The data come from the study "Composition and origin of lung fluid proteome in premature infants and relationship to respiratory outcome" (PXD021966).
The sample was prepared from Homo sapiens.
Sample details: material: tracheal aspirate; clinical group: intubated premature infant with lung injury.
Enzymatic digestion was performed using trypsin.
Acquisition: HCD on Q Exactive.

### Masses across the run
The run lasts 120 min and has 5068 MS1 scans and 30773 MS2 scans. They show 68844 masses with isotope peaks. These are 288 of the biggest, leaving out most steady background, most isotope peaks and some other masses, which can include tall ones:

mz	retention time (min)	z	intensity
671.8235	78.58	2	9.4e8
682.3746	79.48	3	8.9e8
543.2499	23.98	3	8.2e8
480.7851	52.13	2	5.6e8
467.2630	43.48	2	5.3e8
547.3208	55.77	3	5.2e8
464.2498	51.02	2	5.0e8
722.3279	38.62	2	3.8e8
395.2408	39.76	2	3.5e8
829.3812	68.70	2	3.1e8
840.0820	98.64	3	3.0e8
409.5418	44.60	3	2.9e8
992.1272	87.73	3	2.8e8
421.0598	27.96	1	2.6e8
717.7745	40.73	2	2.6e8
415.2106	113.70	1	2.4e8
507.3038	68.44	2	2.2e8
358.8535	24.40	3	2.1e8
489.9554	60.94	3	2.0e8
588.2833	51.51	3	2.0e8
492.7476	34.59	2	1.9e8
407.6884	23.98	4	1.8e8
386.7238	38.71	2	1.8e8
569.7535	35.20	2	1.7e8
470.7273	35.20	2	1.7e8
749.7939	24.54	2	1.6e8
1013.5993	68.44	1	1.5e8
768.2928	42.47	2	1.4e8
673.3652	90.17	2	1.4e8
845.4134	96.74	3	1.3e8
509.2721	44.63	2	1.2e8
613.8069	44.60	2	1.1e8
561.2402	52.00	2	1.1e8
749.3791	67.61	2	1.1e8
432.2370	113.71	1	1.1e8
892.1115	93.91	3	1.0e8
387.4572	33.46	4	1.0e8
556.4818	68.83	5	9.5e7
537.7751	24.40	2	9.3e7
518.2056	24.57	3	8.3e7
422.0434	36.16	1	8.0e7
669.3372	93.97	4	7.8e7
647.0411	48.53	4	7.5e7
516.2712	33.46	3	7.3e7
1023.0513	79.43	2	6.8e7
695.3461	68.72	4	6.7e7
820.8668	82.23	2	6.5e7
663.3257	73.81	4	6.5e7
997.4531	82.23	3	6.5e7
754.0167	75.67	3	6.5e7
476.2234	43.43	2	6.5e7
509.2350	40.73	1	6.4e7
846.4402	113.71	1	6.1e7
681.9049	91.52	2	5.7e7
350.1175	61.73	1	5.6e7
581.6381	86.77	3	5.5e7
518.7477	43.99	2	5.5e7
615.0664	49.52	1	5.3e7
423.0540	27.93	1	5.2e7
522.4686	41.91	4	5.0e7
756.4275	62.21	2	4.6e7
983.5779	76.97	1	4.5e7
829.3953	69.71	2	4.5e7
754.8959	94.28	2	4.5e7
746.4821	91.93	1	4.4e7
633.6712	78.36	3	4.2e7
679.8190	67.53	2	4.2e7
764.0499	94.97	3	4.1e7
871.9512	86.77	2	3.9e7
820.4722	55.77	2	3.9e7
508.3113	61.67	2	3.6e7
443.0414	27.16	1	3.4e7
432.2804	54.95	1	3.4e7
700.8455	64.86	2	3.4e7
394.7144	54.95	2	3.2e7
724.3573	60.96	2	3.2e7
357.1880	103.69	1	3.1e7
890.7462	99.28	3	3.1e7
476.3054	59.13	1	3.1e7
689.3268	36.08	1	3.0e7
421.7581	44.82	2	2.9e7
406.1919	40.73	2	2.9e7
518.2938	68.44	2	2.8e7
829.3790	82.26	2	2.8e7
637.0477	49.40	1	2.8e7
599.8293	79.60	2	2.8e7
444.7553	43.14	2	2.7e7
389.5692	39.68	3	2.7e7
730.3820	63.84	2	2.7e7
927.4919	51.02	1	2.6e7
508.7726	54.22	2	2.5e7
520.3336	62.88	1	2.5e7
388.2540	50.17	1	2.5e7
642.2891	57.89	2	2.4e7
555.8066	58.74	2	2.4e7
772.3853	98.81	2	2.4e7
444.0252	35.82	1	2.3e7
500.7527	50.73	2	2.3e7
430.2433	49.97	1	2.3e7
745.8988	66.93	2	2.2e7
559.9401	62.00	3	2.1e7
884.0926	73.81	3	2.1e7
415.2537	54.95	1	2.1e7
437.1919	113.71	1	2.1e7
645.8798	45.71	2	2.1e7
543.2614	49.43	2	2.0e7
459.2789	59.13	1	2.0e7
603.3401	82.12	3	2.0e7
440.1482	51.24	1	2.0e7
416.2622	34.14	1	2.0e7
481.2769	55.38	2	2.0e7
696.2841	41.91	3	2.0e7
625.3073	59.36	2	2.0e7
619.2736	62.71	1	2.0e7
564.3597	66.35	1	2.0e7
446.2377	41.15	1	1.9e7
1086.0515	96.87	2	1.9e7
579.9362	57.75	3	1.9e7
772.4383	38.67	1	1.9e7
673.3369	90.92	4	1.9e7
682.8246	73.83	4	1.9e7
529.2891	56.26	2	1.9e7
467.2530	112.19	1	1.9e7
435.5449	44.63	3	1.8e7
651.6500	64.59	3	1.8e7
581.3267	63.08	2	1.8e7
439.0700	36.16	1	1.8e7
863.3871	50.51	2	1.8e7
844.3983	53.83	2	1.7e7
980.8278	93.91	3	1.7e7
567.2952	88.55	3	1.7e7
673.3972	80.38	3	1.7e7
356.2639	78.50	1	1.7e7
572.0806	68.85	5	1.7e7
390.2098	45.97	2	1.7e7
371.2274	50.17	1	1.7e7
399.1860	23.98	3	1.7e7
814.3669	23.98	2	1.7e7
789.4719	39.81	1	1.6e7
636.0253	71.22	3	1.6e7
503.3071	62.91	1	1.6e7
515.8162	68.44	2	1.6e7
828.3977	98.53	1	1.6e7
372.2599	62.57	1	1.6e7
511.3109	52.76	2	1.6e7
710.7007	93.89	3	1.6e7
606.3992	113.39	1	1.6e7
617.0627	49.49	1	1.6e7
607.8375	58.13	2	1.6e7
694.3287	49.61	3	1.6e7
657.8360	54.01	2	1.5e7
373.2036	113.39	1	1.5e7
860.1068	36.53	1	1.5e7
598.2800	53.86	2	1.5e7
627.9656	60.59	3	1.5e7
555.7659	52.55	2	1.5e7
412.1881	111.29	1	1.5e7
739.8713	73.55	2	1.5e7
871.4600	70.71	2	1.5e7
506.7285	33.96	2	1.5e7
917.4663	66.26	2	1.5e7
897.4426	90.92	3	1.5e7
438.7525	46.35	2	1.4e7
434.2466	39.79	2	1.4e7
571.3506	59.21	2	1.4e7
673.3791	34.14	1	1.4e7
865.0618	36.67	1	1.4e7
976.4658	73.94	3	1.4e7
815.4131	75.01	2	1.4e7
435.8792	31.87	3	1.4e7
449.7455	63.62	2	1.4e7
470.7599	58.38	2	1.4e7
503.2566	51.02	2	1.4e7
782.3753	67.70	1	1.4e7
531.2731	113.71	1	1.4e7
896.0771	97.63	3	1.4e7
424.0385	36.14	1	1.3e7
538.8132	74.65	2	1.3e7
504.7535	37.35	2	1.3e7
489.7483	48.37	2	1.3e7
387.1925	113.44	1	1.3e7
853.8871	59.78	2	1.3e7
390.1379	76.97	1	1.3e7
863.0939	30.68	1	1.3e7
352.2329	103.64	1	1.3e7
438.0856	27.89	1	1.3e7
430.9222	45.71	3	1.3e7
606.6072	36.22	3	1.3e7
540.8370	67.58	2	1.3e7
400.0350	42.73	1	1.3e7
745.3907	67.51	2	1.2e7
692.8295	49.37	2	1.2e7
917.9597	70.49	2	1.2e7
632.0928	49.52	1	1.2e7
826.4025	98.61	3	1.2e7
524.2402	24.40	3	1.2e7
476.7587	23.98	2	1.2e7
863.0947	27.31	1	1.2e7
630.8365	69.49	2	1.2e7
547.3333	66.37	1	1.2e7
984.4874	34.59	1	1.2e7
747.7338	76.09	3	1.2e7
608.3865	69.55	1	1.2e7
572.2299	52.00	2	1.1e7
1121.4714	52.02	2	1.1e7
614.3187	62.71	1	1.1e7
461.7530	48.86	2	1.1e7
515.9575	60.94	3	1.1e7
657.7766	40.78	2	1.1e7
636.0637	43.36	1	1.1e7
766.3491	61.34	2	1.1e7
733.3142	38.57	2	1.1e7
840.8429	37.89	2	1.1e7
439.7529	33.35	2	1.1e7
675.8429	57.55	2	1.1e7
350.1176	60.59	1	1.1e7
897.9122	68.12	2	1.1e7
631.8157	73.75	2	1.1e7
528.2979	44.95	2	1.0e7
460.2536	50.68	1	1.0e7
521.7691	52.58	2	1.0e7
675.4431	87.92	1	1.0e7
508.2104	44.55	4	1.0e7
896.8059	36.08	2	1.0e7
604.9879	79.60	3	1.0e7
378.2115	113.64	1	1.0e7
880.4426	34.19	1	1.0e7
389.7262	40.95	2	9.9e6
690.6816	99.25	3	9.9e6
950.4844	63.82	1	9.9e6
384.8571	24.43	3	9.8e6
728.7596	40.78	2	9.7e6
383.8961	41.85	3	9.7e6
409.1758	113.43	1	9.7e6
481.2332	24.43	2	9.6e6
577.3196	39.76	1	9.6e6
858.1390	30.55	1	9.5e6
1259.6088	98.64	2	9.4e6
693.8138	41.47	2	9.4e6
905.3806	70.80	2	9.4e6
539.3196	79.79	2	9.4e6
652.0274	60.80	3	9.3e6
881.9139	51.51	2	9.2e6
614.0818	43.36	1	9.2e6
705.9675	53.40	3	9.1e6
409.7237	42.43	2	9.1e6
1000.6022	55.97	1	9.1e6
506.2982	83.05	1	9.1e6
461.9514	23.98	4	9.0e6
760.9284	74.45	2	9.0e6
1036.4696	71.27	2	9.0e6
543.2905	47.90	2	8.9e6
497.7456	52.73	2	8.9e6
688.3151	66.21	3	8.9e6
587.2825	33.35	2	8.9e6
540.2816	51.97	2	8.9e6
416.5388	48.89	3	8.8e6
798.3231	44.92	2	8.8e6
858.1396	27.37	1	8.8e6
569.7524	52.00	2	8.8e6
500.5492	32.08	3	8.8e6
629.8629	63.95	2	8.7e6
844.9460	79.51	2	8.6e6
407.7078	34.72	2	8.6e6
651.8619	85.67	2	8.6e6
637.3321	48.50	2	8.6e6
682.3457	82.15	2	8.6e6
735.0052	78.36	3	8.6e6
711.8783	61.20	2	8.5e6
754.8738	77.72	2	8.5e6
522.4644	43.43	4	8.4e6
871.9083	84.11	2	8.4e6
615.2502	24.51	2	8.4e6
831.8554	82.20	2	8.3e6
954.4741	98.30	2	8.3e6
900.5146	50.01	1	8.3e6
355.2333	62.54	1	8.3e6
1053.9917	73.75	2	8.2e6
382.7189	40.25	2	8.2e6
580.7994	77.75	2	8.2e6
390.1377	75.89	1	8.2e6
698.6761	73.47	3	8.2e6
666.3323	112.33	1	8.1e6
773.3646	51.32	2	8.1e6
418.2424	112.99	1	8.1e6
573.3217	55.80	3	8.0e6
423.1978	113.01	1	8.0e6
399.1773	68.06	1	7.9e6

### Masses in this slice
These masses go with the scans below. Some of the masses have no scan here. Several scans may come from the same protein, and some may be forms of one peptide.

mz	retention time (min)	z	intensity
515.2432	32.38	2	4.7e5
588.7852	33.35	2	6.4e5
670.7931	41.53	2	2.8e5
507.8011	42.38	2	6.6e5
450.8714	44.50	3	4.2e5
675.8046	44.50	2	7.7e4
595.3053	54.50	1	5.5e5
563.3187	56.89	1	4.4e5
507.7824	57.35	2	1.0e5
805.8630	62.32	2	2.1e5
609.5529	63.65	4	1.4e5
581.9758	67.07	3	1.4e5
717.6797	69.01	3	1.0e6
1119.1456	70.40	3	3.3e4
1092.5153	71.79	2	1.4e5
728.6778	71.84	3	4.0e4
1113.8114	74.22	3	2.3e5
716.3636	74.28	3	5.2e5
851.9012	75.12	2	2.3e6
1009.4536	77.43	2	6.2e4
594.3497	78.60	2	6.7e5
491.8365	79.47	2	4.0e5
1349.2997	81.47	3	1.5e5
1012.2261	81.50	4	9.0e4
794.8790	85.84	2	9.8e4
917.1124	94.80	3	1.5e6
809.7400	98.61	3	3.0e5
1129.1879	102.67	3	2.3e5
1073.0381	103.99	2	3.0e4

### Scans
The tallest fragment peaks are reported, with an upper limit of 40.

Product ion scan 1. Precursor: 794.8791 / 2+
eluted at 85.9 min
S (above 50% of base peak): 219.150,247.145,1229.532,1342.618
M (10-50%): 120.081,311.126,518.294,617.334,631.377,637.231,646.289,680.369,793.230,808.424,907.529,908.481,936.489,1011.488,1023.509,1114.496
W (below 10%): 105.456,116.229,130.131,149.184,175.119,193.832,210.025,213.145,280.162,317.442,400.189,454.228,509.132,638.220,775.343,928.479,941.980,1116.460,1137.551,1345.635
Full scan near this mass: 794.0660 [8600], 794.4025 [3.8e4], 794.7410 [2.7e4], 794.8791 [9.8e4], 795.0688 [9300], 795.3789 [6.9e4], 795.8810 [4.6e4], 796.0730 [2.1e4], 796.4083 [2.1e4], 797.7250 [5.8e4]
Interpreted peaks:
* 175.12 = y1
* 518.29 = y4
* 631.38 = y5
* 908.48 = y7
* 1011.49 = y8
* 1114.50 = y9
* 1229.53 = y10
* 1342.62 = y11
* 247.15 = b2
* 219.15 = a2
* 120.08 = Imm-F
Possible identities:
  VFLDCCNYITELR (firm, 99%)
From: Complement C3 (C3, P01024)

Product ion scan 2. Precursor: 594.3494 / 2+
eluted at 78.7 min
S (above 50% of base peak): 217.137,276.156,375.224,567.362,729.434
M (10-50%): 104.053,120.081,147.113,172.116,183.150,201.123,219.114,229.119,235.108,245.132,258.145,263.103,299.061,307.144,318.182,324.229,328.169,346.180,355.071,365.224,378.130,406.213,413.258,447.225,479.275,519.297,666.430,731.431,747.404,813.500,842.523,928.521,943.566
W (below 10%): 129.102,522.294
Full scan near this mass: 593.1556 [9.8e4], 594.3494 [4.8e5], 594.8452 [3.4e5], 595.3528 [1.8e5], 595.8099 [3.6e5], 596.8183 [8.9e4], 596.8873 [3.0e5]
Interpreted peaks:
* 147.11 = y1
* 307.14 = y2
* 406.21 = y3
* 519.30 = y4
* 729.43 = y6
* 365.22 = y6²⁺
* 842.52 = y7
* 943.57 = y8
* 245.13 = b2
* 346.18 = b3
* 129.10 = y1-H2O
* 328.17 = b3-H2O
* 217.14 = a2
* 318.18 = a3
* 324.23 = internal LPI
* 104.05 = Imm-M
Possible identities:
  MLTLPILVC[Carbamidomethyl]K (firm, 99%)
From: Retinoic acid-induced protein 3 (GPRC5A, Q8NFJ5)

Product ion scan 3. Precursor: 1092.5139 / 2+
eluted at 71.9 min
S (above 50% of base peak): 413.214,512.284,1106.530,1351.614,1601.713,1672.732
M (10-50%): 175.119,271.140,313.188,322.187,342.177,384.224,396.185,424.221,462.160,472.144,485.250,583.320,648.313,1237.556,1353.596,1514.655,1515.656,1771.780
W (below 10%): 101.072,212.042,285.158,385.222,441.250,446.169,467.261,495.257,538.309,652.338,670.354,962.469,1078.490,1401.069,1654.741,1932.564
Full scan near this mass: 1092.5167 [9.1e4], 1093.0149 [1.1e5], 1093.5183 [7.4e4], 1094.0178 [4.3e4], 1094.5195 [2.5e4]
Interpreted peaks:
* 175.12 = y1
* 322.19 = y2
* 485.25 = y3
* 648.31 = y4
* 962.47 = y7
* 1106.53 = y9
* 1237.56 = y10
* 1351.61 = y11
* 1514.66 = y12
* 1601.71 = y13
* 1672.73 = y14
* 1771.78 = y15
* 271.14 = b3
* 342.18 = b4
* 413.21 = b5
* 512.28 = b6
* 583.32 = b7
* 670.35 = b8
* 1078.49 = b11
* 1654.74 = y14-H2O
* 396.19 = b5-NH3
* 495.26 = b6-NH3
* 652.34 = b8-H2O
* 385.22 = a5
* 313.19 = internal AAVA
* 101.07 = Imm-Q
* 1515.66 = y12 isotope
Possible identities:
  AAQAAVASYNMGSNSIYYFR (firm, 99%)
From: Cystatin-M (CST6, Q15828)

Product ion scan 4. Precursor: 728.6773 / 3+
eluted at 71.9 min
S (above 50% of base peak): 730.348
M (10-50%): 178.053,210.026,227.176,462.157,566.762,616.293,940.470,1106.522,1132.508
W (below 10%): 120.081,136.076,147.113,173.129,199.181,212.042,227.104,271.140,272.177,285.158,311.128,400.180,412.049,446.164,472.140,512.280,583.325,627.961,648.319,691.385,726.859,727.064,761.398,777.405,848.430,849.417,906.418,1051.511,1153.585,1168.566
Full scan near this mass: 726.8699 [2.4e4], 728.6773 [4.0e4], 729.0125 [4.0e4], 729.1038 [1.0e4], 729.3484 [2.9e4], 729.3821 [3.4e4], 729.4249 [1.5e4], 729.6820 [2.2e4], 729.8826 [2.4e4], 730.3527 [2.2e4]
Same neutral mass as scan 3, in a different charge state and at about the same time. The peaks in common include scan 3's b3, b6, b7, y4 and y9.
Interpreted peaks:
* 648.32 = y4
* 761.40 = y5
* 848.43 = y6
* 1106.52 = y9
* 271.14 = b3
* 512.28 = b6
* 583.33 = b7
* 120.08 = Imm-F
* 136.08 = Imm-Y
Possible identities:
  AAQAAVASYNMGSNSIYYFR (good, 90%)
From: Cystatin-M (CST6, Q15828)

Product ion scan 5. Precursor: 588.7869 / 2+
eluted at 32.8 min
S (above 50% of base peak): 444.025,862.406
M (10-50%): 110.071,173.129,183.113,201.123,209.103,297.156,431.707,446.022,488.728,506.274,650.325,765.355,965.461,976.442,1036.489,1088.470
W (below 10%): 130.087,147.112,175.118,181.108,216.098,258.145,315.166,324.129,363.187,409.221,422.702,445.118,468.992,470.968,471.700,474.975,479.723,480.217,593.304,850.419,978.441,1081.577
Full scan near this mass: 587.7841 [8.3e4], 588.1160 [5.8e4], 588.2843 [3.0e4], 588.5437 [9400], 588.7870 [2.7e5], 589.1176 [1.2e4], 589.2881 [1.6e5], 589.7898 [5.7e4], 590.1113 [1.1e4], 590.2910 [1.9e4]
Interpreted peaks:
* 175.12 = y1
* 409.22 = y3
* 506.27 = y4
* 593.30 = y5
* 297.16 = y5²⁺
* 650.33 = y6
* 765.36 = y7
* 862.41 = y8
* 431.71 = y8²⁺
* 976.44 = y9
* 488.73 = y9²⁺
* 201.12 = b2
* 315.17 = b3
* 422.70 = y8-H2O²⁺
* 479.72 = y9-H2O²⁺
* 480.22 = y9-NH3²⁺
* 183.11 = b2-H2O
* 173.13 = a2
* 216.10 = internal TN
Possible identities:
  VTNPDGSPAYR (firm, 99%)
From: Complement C3 (C3, P01024)

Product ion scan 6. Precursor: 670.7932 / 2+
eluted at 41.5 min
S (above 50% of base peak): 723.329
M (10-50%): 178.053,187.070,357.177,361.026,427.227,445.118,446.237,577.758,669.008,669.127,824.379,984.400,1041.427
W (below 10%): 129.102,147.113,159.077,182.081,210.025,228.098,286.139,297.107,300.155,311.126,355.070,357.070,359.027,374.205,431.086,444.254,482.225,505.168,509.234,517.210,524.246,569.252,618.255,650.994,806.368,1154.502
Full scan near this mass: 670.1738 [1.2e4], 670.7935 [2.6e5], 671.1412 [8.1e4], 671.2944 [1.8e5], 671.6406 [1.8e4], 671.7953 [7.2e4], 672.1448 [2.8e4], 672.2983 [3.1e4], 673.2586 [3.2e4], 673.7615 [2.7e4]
Interpreted peaks:
* 182.08 = y1
* 297.11 = y2
* 482.23 = y4
* 569.25 = y5
* 723.33 = y7
* 824.38 = y8
* 984.40 = y9
* 1041.43 = y10
* 1154.50 = y11
* 577.76 = y11²⁺
* 187.07 = b2
* 300.16 = b3
* 357.18 = b4
* 517.21 = b5
* 618.26 = b6
* 806.37 = y8-H2O
* 159.08 = a2
* 286.14 = internal DIG
* 427.23 = internal PGSGK
Possible identities:
  ADIGC[Carbamidomethyl]TPGSGKDY (firm, 99%)
From: Complement C3 (C3, P01024)

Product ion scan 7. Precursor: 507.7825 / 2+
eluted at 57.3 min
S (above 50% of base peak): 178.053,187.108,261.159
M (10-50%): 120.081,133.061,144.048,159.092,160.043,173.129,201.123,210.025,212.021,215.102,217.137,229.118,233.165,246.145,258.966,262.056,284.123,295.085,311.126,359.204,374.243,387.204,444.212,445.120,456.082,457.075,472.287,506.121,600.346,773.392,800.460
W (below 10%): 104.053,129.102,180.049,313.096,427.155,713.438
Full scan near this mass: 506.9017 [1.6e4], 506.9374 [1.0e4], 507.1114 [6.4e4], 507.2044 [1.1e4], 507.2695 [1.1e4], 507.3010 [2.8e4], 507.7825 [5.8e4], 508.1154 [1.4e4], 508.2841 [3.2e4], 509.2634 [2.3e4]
Interpreted peaks:
* 359.20 = y3
* 472.29 = y4
* 600.35 = y5
* 713.44 = y6
* 800.46 = y7
* 215.10 = b2
* 284.12 = b3-H2O
* 187.11 = a2
Possible identities:
  DVSLQLPSR (tentative, 50%)
  DVSIQLPSR (tentative, 50%)
From: Complement C3 (C3, P01024)

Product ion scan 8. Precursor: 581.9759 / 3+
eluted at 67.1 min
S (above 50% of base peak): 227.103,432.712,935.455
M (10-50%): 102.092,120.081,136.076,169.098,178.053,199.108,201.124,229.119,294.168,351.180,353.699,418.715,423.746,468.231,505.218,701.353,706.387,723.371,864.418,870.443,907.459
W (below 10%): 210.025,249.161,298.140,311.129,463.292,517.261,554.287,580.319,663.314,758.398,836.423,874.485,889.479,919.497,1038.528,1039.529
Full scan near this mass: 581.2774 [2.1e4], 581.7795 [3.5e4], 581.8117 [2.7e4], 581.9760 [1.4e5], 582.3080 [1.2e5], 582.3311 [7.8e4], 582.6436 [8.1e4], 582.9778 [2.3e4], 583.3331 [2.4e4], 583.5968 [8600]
Interpreted peaks:
* 723.37 = y7
* 870.44 = y8
* 1038.53 = y10
* 758.40 = y14²⁺
* 229.12 = b2
* 706.39 = b6
* 353.70 = b6²⁺
* 874.49 = b8
* 201.12 = a2
* 120.08 = Imm-F
* 1039.53 = y10 isotope
Possible identities:
  VELLHNPAFCSLATTK (fair, 75%)
From: Complement C3 (C3, P01024), if the peptide is right

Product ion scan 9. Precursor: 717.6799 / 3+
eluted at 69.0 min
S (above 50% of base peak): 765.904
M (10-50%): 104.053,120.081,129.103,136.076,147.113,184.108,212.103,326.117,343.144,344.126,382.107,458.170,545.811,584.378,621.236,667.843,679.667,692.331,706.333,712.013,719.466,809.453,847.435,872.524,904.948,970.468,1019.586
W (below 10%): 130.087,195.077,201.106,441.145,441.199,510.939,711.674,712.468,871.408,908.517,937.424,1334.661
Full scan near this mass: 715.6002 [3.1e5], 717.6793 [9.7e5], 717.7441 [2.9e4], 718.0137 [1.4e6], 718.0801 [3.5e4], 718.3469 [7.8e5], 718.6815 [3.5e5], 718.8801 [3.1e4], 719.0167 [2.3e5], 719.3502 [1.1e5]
Interpreted peaks:
* 147.11 = y1
* 584.38 = y5
* 712.47 = y6
* 545.81 = y9²⁺
* 667.84 = y11²⁺
* 765.90 = y13²⁺
* 847.44 = y14²⁺
* 904.95 = y15²⁺
* 970.47 = y16²⁺
* 679.67 = y17³⁺
* 212.10 = b2
* 343.14 = b3
* 458.17 = b4
* 621.24 = b5
* 129.10 = y1-H2O
* 130.09 = y1-NH3
* 195.08 = b2-NH3
* 326.12 = b3-NH3
* 441.15 = b4-NH3
* 184.11 = a2
* 711.67 = precursor-H2O³⁺
* 344.13 = internal PMD
* 441.20 = internal PVED
* 104.05 = Imm-M
* 120.08 = Imm-F
* 136.08 = Imm-Y
* 712.01 = precursor-H2O³⁺ isotope
Possible identities:
  NPMDYPVEDAFC[Carbamidomethyl]KPQLVK (firm, 99%)
From: Retinoic acid-induced protein 3 (GPRC5A, Q8NFJ5)

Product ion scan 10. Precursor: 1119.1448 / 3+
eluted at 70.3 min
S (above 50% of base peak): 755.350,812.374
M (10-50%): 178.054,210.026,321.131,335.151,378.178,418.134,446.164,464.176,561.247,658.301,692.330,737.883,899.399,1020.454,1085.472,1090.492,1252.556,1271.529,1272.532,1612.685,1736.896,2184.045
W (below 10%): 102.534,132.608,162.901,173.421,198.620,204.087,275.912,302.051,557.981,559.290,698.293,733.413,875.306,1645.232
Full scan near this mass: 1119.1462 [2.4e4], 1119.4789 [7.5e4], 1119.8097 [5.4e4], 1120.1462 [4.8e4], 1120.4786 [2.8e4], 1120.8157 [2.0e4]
Interpreted peaks:
* 335.15 = y2
* 561.25 = y4
* 658.30 = y5
* 755.35 = y6
* 378.18 = y6²⁺
* 812.37 = y7
* 899.40 = y8
* 1085.47 = y9
* 1271.53 = y11
* 1252.56 = b11
* 1612.69 = b14
* 1272.53 = b22²⁺
* 559.29 = b6-CH4SO
Possible identities:
  GFTM[Oxidation]IGEHSIYC[Carbamidomethyl]TVNNDEGEWSGPPPEC[Carbamidomethyl]R (good, 90%)
From: Complement decay-accelerating factor (CD55, P08174)

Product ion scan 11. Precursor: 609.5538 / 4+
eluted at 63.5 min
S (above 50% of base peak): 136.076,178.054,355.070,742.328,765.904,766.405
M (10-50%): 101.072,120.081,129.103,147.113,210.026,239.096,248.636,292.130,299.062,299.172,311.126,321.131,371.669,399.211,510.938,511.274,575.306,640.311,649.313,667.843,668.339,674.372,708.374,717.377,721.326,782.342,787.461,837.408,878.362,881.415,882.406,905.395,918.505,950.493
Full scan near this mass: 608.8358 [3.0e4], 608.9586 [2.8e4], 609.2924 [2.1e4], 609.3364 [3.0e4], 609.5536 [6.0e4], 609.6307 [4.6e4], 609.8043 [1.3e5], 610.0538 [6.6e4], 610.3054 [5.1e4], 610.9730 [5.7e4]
Relative to scan 9, this peptide measures about 284.17 Da heavier. Shared peaks include scan 9's y1, y11²⁺ and y13²⁺. Moved by the same mass: that scan's b4 to 742.33 (b6 here), b5 to 905.40 (b7 here).
Interpreted peaks:
* 147.11 = y1
* 667.84 = y11²⁺
* 717.38 = y12²⁺
* 765.90 = y13²⁺
* 510.94 = y13³⁺
* 399.21 = b3
* 248.64 = b4²⁺
* 742.33 = b6
* 371.67 = b6²⁺
* 905.40 = b7
* 782.34 = b13²⁺
* 129.10 = y1-H2O
* 708.37 = y12-H2O²⁺
* 101.07 = a1
* 120.08 = Imm-F
* 136.08 = Imm-Y
* 511.27 = y13³⁺ isotope
* 668.34 = y11²⁺ isotope
* 766.41 = y13²⁺ isotope
Possible identities:
  QRNPMDYPVEDAFC[Carbamidomethyl]KPQLVK (good, 90%)
From: Retinoic acid-induced protein 3 (GPRC5A, Q8NFJ5)

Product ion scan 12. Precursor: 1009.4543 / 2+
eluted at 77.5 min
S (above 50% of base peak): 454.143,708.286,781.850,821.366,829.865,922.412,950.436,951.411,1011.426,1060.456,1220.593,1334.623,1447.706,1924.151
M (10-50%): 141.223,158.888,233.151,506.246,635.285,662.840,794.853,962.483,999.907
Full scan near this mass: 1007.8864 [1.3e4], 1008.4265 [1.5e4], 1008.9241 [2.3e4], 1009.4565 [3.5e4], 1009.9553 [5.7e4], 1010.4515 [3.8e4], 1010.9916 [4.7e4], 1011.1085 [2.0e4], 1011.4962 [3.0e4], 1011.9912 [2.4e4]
Interpreted peaks:
* 233.15 = y2
* 506.25 = y5
* 635.29 = y6
* 708.29 = b6
* 821.37 = b7
* 922.41 = b8
Possible identities:
  AYSQEEITQGFEETGDTL (good, 90%)
From: Retinoic acid-induced protein 3 (GPRC5A, Q8NFJ5)

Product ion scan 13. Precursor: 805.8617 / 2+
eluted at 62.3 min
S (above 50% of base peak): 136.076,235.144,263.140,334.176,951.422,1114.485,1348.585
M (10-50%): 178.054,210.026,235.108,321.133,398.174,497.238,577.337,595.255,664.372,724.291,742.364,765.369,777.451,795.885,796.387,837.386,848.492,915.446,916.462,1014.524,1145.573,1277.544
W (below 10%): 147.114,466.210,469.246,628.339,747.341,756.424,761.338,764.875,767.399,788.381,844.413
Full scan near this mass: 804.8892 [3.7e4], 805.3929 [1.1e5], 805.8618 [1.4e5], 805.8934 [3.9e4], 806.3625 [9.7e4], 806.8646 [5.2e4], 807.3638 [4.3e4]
Interpreted peaks:
* 466.21 = y4
* 595.26 = y5
* 724.29 = y6
* 837.39 = y7
* 951.42 = y8
* 1114.49 = y9
* 1277.54 = y10
* 1348.59 = y11
* 263.14 = b2
* 334.18 = b3
* 497.24 = b4
* 235.14 = a2
* 469.25 = a4
* 235.11 = internal YA
* 398.17 = internal YAY
* 136.08 = Imm-Y
Possible identities:
  VYAYYNLEESCTR (firm, 99%)
From: Complement C3 (C3, P01024)

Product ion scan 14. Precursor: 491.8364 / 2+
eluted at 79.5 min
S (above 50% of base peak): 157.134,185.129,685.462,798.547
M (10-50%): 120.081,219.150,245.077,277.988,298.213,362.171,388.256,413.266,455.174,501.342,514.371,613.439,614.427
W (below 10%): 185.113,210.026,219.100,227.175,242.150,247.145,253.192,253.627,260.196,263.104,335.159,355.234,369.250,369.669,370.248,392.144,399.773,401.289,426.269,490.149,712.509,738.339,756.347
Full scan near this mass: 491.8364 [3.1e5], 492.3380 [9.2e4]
Interpreted peaks:
* 260.20 = y2
* 388.26 = y3
* 501.34 = y4
* 614.43 = y5
* 685.46 = y6
* 798.55 = y7
* 399.77 = y7²⁺
* 185.13 = b2
* 298.21 = b3
* 369.25 = b4
* 370.25 = y3-H2O
* 157.13 = a2
* 227.18 = internal LL
* 242.15 = internal LQ
* 355.23 = internal LLQ
* 426.27 = internal ALLQ
Possible identities:
  ALLALLQLK (firm, 99%)
From: Complement C3 (C3, P01024)

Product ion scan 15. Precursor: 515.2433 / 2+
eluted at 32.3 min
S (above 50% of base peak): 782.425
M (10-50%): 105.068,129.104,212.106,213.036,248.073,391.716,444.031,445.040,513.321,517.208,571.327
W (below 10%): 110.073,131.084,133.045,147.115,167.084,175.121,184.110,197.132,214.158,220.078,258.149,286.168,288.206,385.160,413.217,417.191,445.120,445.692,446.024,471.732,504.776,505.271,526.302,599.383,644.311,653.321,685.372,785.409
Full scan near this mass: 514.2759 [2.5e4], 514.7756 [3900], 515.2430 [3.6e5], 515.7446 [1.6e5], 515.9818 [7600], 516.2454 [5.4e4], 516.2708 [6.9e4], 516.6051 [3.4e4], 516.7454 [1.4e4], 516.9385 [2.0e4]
Interpreted peaks:
* 175.12 = y1
* 288.21 = y2
* 571.33 = y5
* 286.17 = y5²⁺
* 685.37 = y6
* 782.43 = y7
* 391.72 = y7²⁺
* 471.73 = y8²⁺
* 248.07 = b2
* 220.08 = a2
* 184.11 = internal PN-CO
* 212.11 = internal PN
* 133.05 = Imm-C(cam)
Possible identities:
  SC[Carbamidomethyl]PNPGEIR (firm, 99%)
From: Complement decay-accelerating factor (CD55, P08174)

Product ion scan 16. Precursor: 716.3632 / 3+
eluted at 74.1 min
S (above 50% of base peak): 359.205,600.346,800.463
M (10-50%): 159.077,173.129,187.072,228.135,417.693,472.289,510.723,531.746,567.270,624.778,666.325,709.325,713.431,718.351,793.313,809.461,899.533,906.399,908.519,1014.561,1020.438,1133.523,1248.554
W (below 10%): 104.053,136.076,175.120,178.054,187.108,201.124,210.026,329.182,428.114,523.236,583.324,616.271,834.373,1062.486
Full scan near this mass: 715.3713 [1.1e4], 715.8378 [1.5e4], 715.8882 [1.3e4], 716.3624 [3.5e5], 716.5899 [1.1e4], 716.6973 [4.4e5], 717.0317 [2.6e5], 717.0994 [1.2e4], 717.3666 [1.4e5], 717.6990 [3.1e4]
Interpreted peaks:
* 175.12 = y1
* 359.21 = y3
* 472.29 = y4
* 600.35 = y5
* 713.43 = y6
* 800.46 = y7
* 899.53 = y8
* 1014.56 = y9
* 187.07 = b2
* 793.31 = b7
* 906.40 = b8
* 1020.44 = b9
* 510.72 = b9²⁺
* 1133.52 = b10
* 567.27 = b10²⁺
* 1248.55 = b11
* 624.78 = b11²⁺
* 228.14 = y4-NH3²⁺
* 583.32 = y5-NH3
* 616.27 = b11-NH3²⁺
* 159.08 = a2
* 173.13 = internal SL-CO
* 187.11 = internal VS
* 201.12 = internal SL
* 329.18 = internal SLQ
Possible identities:
  DAPDHQELNLDVSLQLPSR (firm, 99%)
From: Complement C3 (C3, P01024)

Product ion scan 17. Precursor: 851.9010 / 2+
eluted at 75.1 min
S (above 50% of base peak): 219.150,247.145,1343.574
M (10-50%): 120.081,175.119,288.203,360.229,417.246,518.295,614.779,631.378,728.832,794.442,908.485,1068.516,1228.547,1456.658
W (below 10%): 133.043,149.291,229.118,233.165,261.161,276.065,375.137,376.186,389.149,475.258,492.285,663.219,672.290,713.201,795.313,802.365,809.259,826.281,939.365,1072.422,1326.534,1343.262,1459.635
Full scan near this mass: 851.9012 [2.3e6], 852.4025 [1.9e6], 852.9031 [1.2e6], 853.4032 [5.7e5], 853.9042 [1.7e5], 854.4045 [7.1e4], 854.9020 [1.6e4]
Relative to scan 1, the neutral mass is about 114.04 Da heavier. The peaks in common include that scan's b2, y1, y4, y5 and y7. Moved by the same mass: that scan's y9 to 1228.55, y10 to 1343.57, y11 to 1456.66.
Interpreted peaks:
* 175.12 = y1
* 288.20 = y2
* 417.25 = y3
* 518.30 = y4
* 631.38 = y5
* 794.44 = y6
* 908.49 = y7
* 1068.52 = y8
* 1228.55 = y9
* 614.78 = y9²⁺
* 1343.57 = y10
* 672.29 = y10²⁺
* 1456.66 = y11
* 728.83 = y11²⁺
* 802.37 = y12²⁺
* 247.15 = b2
* 360.23 = b3
* 475.26 = b4
* 795.31 = b6
* 1072.42 = b8
* 219.15 = a2
* 229.12 = internal LD
* 233.17 = internal FL-CO
* 261.16 = internal FL
* 276.07 = internal DC[Carbamidomethyl]
* 376.19 = internal FLD
* 389.15 = internal LDC[Carbamidomethyl]
* 120.08 = Imm-F
* 133.04 = Imm-C(cam)
Possible identities:
  VFLDC[Carbamidomethyl]C[Carbamidomethyl]NYITELR (firm, 99%)
From: Complement C3 (C3, P01024)

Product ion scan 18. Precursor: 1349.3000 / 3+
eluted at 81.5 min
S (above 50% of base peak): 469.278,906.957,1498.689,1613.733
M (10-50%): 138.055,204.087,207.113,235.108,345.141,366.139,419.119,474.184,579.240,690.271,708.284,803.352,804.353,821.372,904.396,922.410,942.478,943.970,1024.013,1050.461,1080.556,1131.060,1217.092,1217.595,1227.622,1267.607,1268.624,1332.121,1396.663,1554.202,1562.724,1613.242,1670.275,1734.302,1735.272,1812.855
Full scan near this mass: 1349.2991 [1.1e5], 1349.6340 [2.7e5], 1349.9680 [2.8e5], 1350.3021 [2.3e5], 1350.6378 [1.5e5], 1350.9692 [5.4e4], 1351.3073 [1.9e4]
Compared with scan 12, this peptide measures about 2027.98 Da heavier. The peaks in common include scan 12's b6, b7 and b8.
Interpreted peaks:
* 469.28 = y4
* 906.96 = y15²⁺
* 942.48 = y16²⁺
* 1024.01 = y17²⁺
* 1080.56 = y18²⁺
* 1131.06 = y19²⁺
* 1217.09 = y21²⁺
* 1267.61 = y22²⁺
* 1332.12 = y23²⁺
* 1396.66 = y24²⁺
* 1498.69 = y26²⁺
* 1562.72 = y27²⁺
* 1613.24 = y28²⁺
* 1734.30 = y30²⁺
* 235.11 = b2
* 579.24 = b5
* 708.28 = b6
* 821.37 = b7
* 922.41 = b8
* 1050.46 = b9
* 1554.20 = y27-NH3²⁺
* 690.27 = b6-H2O
* 803.35 = b7-H2O
* 804.35 = b7-NH3
* 904.40 = b8-H2O
* 207.11 = a2
* 345.14 = internal SQE
* 474.18 = internal SQEE
* 1217.60 = y21²⁺ isotope
* 1613.73 = y28²⁺ isotope
Possible identities:
  AYSQEEITQGFEETGDTLYAPYSTHFQLQNQPPQK (good, 90%)
From: Retinoic acid-induced protein 3 (GPRC5A, Q8NFJ5)

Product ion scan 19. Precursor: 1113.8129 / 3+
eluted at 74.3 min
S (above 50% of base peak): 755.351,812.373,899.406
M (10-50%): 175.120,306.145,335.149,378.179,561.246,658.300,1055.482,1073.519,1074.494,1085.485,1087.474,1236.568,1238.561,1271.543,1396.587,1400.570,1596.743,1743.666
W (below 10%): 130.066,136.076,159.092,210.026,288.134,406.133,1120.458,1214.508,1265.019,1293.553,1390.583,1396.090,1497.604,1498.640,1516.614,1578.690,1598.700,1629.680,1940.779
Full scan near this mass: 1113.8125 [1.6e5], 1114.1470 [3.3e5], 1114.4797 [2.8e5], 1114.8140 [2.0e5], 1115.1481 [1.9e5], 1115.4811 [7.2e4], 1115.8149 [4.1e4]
Compared with scan 10, this peptide measures about 16.00 Da lighter. Recurring here: scan 10's y4, y5, y6, y6²⁺, y7, y8, y9 and y11. Shifted by that mass: that scan's b11 to 1236.57.
Interpreted peaks:
* 175.12 = y1
* 335.15 = y2
* 561.25 = y4
* 658.30 = y5
* 755.35 = y6
* 378.18 = y6²⁺
* 812.37 = y7
* 899.41 = y8
* 1085.49 = y9
* 1214.51 = y10
* 1271.54 = y11
* 1400.57 = y12
* 1629.68 = y14
* 306.15 = b3
* 1073.52 = b10
* 1236.57 = b11
* 1396.59 = b12
* 1596.74 = b14
* 1497.60 = y13-H2O
* 1293.55 = y22-H2O²⁺
* 288.13 = b3-H2O
* 1055.48 = b10-H2O
* 1578.69 = b14-H2O
* 136.08 = Imm-Y
* 159.09 = Imm-W
Possible identities:
  GFTMIGEHSIYC[Carbamidomethyl]TVNNDEGEWSGPPPEC[Carbamidomethyl]R (firm, 99%)
From: Complement decay-accelerating factor (CD55, P08174)

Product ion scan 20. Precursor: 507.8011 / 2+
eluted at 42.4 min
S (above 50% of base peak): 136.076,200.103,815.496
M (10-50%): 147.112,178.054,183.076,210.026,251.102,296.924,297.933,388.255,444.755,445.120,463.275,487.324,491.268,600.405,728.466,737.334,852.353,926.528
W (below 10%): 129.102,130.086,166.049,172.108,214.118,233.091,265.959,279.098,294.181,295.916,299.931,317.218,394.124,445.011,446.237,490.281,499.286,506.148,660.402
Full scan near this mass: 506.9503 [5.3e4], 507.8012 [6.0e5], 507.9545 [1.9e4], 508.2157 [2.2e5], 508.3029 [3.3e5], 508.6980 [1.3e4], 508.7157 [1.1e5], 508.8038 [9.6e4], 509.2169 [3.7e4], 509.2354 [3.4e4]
Interpreted peaks:
* 147.11 = y1
* 317.22 = y3
* 388.26 = y4
* 487.32 = y5
* 600.41 = y6
* 728.47 = y7
* 815.50 = y8
* 200.10 = b2
* 129.10 = y1-H2O
* 130.09 = y1-NH3
* 926.53 = y9-NH3
* 463.28 = y9-H2O²⁺
* 183.08 = b2-NH3
* 172.11 = a2
* 499.29 = precursor-NH3²⁺
Possible identities:
  AQSQLVAGIK (firm, 99%)
From: Cystatin-M (CST6, Q15828)
Probable co-eluting peptide: YDDMAAAMK (2+, m/z 508.22): b2 279.10, b3 394.12, y5 491.27, y7 737.33, y8 852.35

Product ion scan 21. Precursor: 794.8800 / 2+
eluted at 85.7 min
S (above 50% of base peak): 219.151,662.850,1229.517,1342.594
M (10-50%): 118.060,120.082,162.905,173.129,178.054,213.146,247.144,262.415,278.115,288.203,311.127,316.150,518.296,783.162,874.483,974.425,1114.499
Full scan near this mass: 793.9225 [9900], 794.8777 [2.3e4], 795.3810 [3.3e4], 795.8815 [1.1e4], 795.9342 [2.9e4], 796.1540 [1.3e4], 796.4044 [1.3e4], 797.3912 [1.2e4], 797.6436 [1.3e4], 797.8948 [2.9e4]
Same precursor as scan 1 and at about the same time. Shared peaks include scan 1's b2, y4, y9, y10 and y11.
Interpreted peaks:
* 288.20 = y2
* 518.30 = y4
* 1114.50 = y9
* 1229.52 = y10
* 1342.59 = y11
* 247.14 = b2
* 219.15 = a2
* 278.12 = internal NY
* 120.08 = Imm-F
Possible identities:
  VFLDCCNYITELR (good, 90%)
From: Complement C3 (C3, P01024)

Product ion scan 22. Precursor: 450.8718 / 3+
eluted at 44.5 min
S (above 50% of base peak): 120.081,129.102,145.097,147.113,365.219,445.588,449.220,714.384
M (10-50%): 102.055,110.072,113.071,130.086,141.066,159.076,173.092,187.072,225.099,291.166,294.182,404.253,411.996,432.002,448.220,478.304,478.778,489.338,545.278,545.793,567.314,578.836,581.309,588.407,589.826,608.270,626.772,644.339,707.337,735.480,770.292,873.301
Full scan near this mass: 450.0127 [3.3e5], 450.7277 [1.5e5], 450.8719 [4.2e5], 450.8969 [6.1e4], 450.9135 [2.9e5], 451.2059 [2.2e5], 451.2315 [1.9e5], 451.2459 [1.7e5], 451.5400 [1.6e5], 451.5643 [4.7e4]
Interpreted peaks:
* 147.11 = y1
* 294.18 = y2
* 365.22 = y3
* 478.30 = y4
* 581.31 = y5
* 770.29 = b7
* 873.30 = b8
* 129.10 = y1-H2O
* 130.09 = y1-NH3
* 102.06 = Imm-E
* 110.07 = Imm-H
* 120.08 = Imm-F
Possible identities:
  VSHSEDDCLAFK (good, 90%)
From: Complement C3 (C3, P01024)

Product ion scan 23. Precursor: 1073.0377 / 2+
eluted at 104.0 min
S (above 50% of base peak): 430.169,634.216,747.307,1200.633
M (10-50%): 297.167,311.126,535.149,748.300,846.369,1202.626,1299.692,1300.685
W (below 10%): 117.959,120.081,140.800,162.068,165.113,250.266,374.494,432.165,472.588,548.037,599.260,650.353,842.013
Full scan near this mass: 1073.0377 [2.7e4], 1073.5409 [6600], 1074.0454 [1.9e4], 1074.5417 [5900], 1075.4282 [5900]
Interpreted peaks:
* 1200.63 = y10
* 1299.69 = y11
* 650.35 = y11²⁺
* 535.15 = b4
* 634.22 = b5
* 747.31 = b6
* 846.37 = b7
* 120.08 = Imm-F
* 1300.69 = y11 isotope
Possible identities:
  C[Pyro-carbamidomethyl]DFEVLVVPWQNSSQLLK (speculative, 35%)
From: Cystatin-M (CST6, Q15828), if the peptide is right

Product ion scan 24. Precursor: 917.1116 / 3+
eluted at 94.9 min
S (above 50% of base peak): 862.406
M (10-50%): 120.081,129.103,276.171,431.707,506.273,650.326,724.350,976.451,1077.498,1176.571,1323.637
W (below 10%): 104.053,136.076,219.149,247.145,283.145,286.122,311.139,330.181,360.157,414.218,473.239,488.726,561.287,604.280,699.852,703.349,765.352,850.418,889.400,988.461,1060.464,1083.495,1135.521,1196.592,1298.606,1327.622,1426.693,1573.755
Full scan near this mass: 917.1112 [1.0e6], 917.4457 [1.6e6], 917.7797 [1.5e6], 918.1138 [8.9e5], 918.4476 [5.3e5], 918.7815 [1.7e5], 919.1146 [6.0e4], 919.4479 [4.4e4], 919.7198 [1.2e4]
Compared with scan 5, the neutral mass is about 1572.75 Da heavier. Recurring here: that scan's y4, y6, y7, y8, y8²⁺, y9 and y9²⁺.
Interpreted peaks:
* 506.27 = y4
* 650.33 = y6
* 765.35 = y7
* 862.41 = y8
* 431.71 = y8²⁺
* 976.45 = y9
* 488.73 = y9²⁺
* 1077.50 = y10
* 1176.57 = y11
* 1323.64 = y12
* 311.14 = b2
* 724.35 = b6
* 1083.50 = b9
* 1196.59 = b10
* 1327.62 = b11
* 1426.69 = b12
* 1573.76 = b13
* 1060.46 = y10-NH3
* 703.35 = y13-NH3²⁺
* 283.15 = a2
* 219.15 = internal VF-CO
* 247.15 = internal VF
* 276.17 = internal FK
* 286.12 = internal PGM
* 360.16 = internal PFD
* 414.22 = internal KPGM
* 473.24 = internal PFDL
* 604.28 = internal PFDLM
* 104.05 = Imm-M
* 120.08 = Imm-F
* 136.08 = Imm-Y
Possible identities:
  YFKPGMPFDLMVFVTNPDGSPAYR (firm, 99%)
From: Complement C3 (C3, P01024)

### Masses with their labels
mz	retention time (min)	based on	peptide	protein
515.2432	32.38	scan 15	SC[Carbamidomethyl]PNPGEIR	CD55
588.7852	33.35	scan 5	VTNPDGSPAYR	C3
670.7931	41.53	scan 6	ADIGC[Carbamidomethyl]TPGSGKDY	C3
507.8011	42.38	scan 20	AQSQLVAGIK	CST6
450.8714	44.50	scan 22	VSHSEDDCLAFK	C3
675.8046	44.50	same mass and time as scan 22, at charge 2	VSHSEDDCLAFK	C3
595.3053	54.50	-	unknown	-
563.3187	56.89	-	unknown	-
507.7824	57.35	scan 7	DVSLQLPSR (I or L uncertain)	C3
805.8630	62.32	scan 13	VYAYYNLEESCTR	C3
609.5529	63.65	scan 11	QRNPMDYPVEDAFC[Carbamidomethyl]KPQLVK	GPRC5A
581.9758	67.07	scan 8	VELLHNPAFCSLATTK (uncertain)	C3, if the peptide is right
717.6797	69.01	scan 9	NPMDYPVEDAFC[Carbamidomethyl]KPQLVK	GPRC5A
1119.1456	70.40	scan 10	GFTM[Oxidation]IGEHSIYC[Carbamidomethyl]TVNNDEGEWSGPPPEC[Carbamidomethyl]R	CD55
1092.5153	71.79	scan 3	AAQAAVASYNMGSNSIYYFR	CST6
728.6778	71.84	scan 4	AAQAAVASYNMGSNSIYYFR	CST6
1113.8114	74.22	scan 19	GFTMIGEHSIYC[Carbamidomethyl]TVNNDEGEWSGPPPEC[Carbamidomethyl]R	CD55
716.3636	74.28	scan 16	DAPDHQELNLDVSLQLPSR	C3
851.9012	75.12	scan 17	VFLDC[Carbamidomethyl]C[Carbamidomethyl]NYITELR	C3
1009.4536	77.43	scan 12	AYSQEEITQGFEETGDTL	GPRC5A
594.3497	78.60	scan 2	MLTLPILVC[Carbamidomethyl]K	GPRC5A
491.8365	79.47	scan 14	ALLALLQLK	C3
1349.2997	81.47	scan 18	AYSQEEITQGFEETGDTLYAPYSTHFQLQNQPPQK	GPRC5A
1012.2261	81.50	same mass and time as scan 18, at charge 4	AYSQEEITQGFEETGDTLYAPYSTHFQLQNQPPQK	GPRC5A
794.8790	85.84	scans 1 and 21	VFLDCCNYITELR	C3
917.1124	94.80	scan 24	YFKPGMPFDLMVFVTNPDGSPAYR	C3
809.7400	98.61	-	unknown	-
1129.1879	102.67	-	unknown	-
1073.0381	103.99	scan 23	C[Pyro-carbamidomethyl]DFEVLVVPWQNSSQLLK (only a guess)	CST6, if the peptide is right

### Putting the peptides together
- Scans 1, 5, 6, 7, 13, 14, 16, 17, 21, 22 and 24: 9 peptides of Complement C3 (C3, P01024). These scans cover residues 363-386, 623-635, 723-735, 1236-1244, 1285-1303, 1451-1462 and 1479-1491 of its 1663 residues. Scan 8 may belong here too.
- Scans 2, 9, 11, 12 and 18: 5 peptides of Retinoic acid-induced protein 3 (GPRC5A, Q8NFJ5). These scans cover residues 46-55, 271-290 and 299-333 of its 357 residues.
- Scans 3, 4 and 20: 2 peptides of Cystatin-M (CST6, Q15828). These scans cover residues 51-70 and 77-86 of its 149 residues. Scan 23 may belong here too.
- Scans 10, 15 and 19: 2 peptides of Complement decay-accelerating factor (CD55, P08174). These scans cover residues 162-170 and 256-284 of its 381 residues.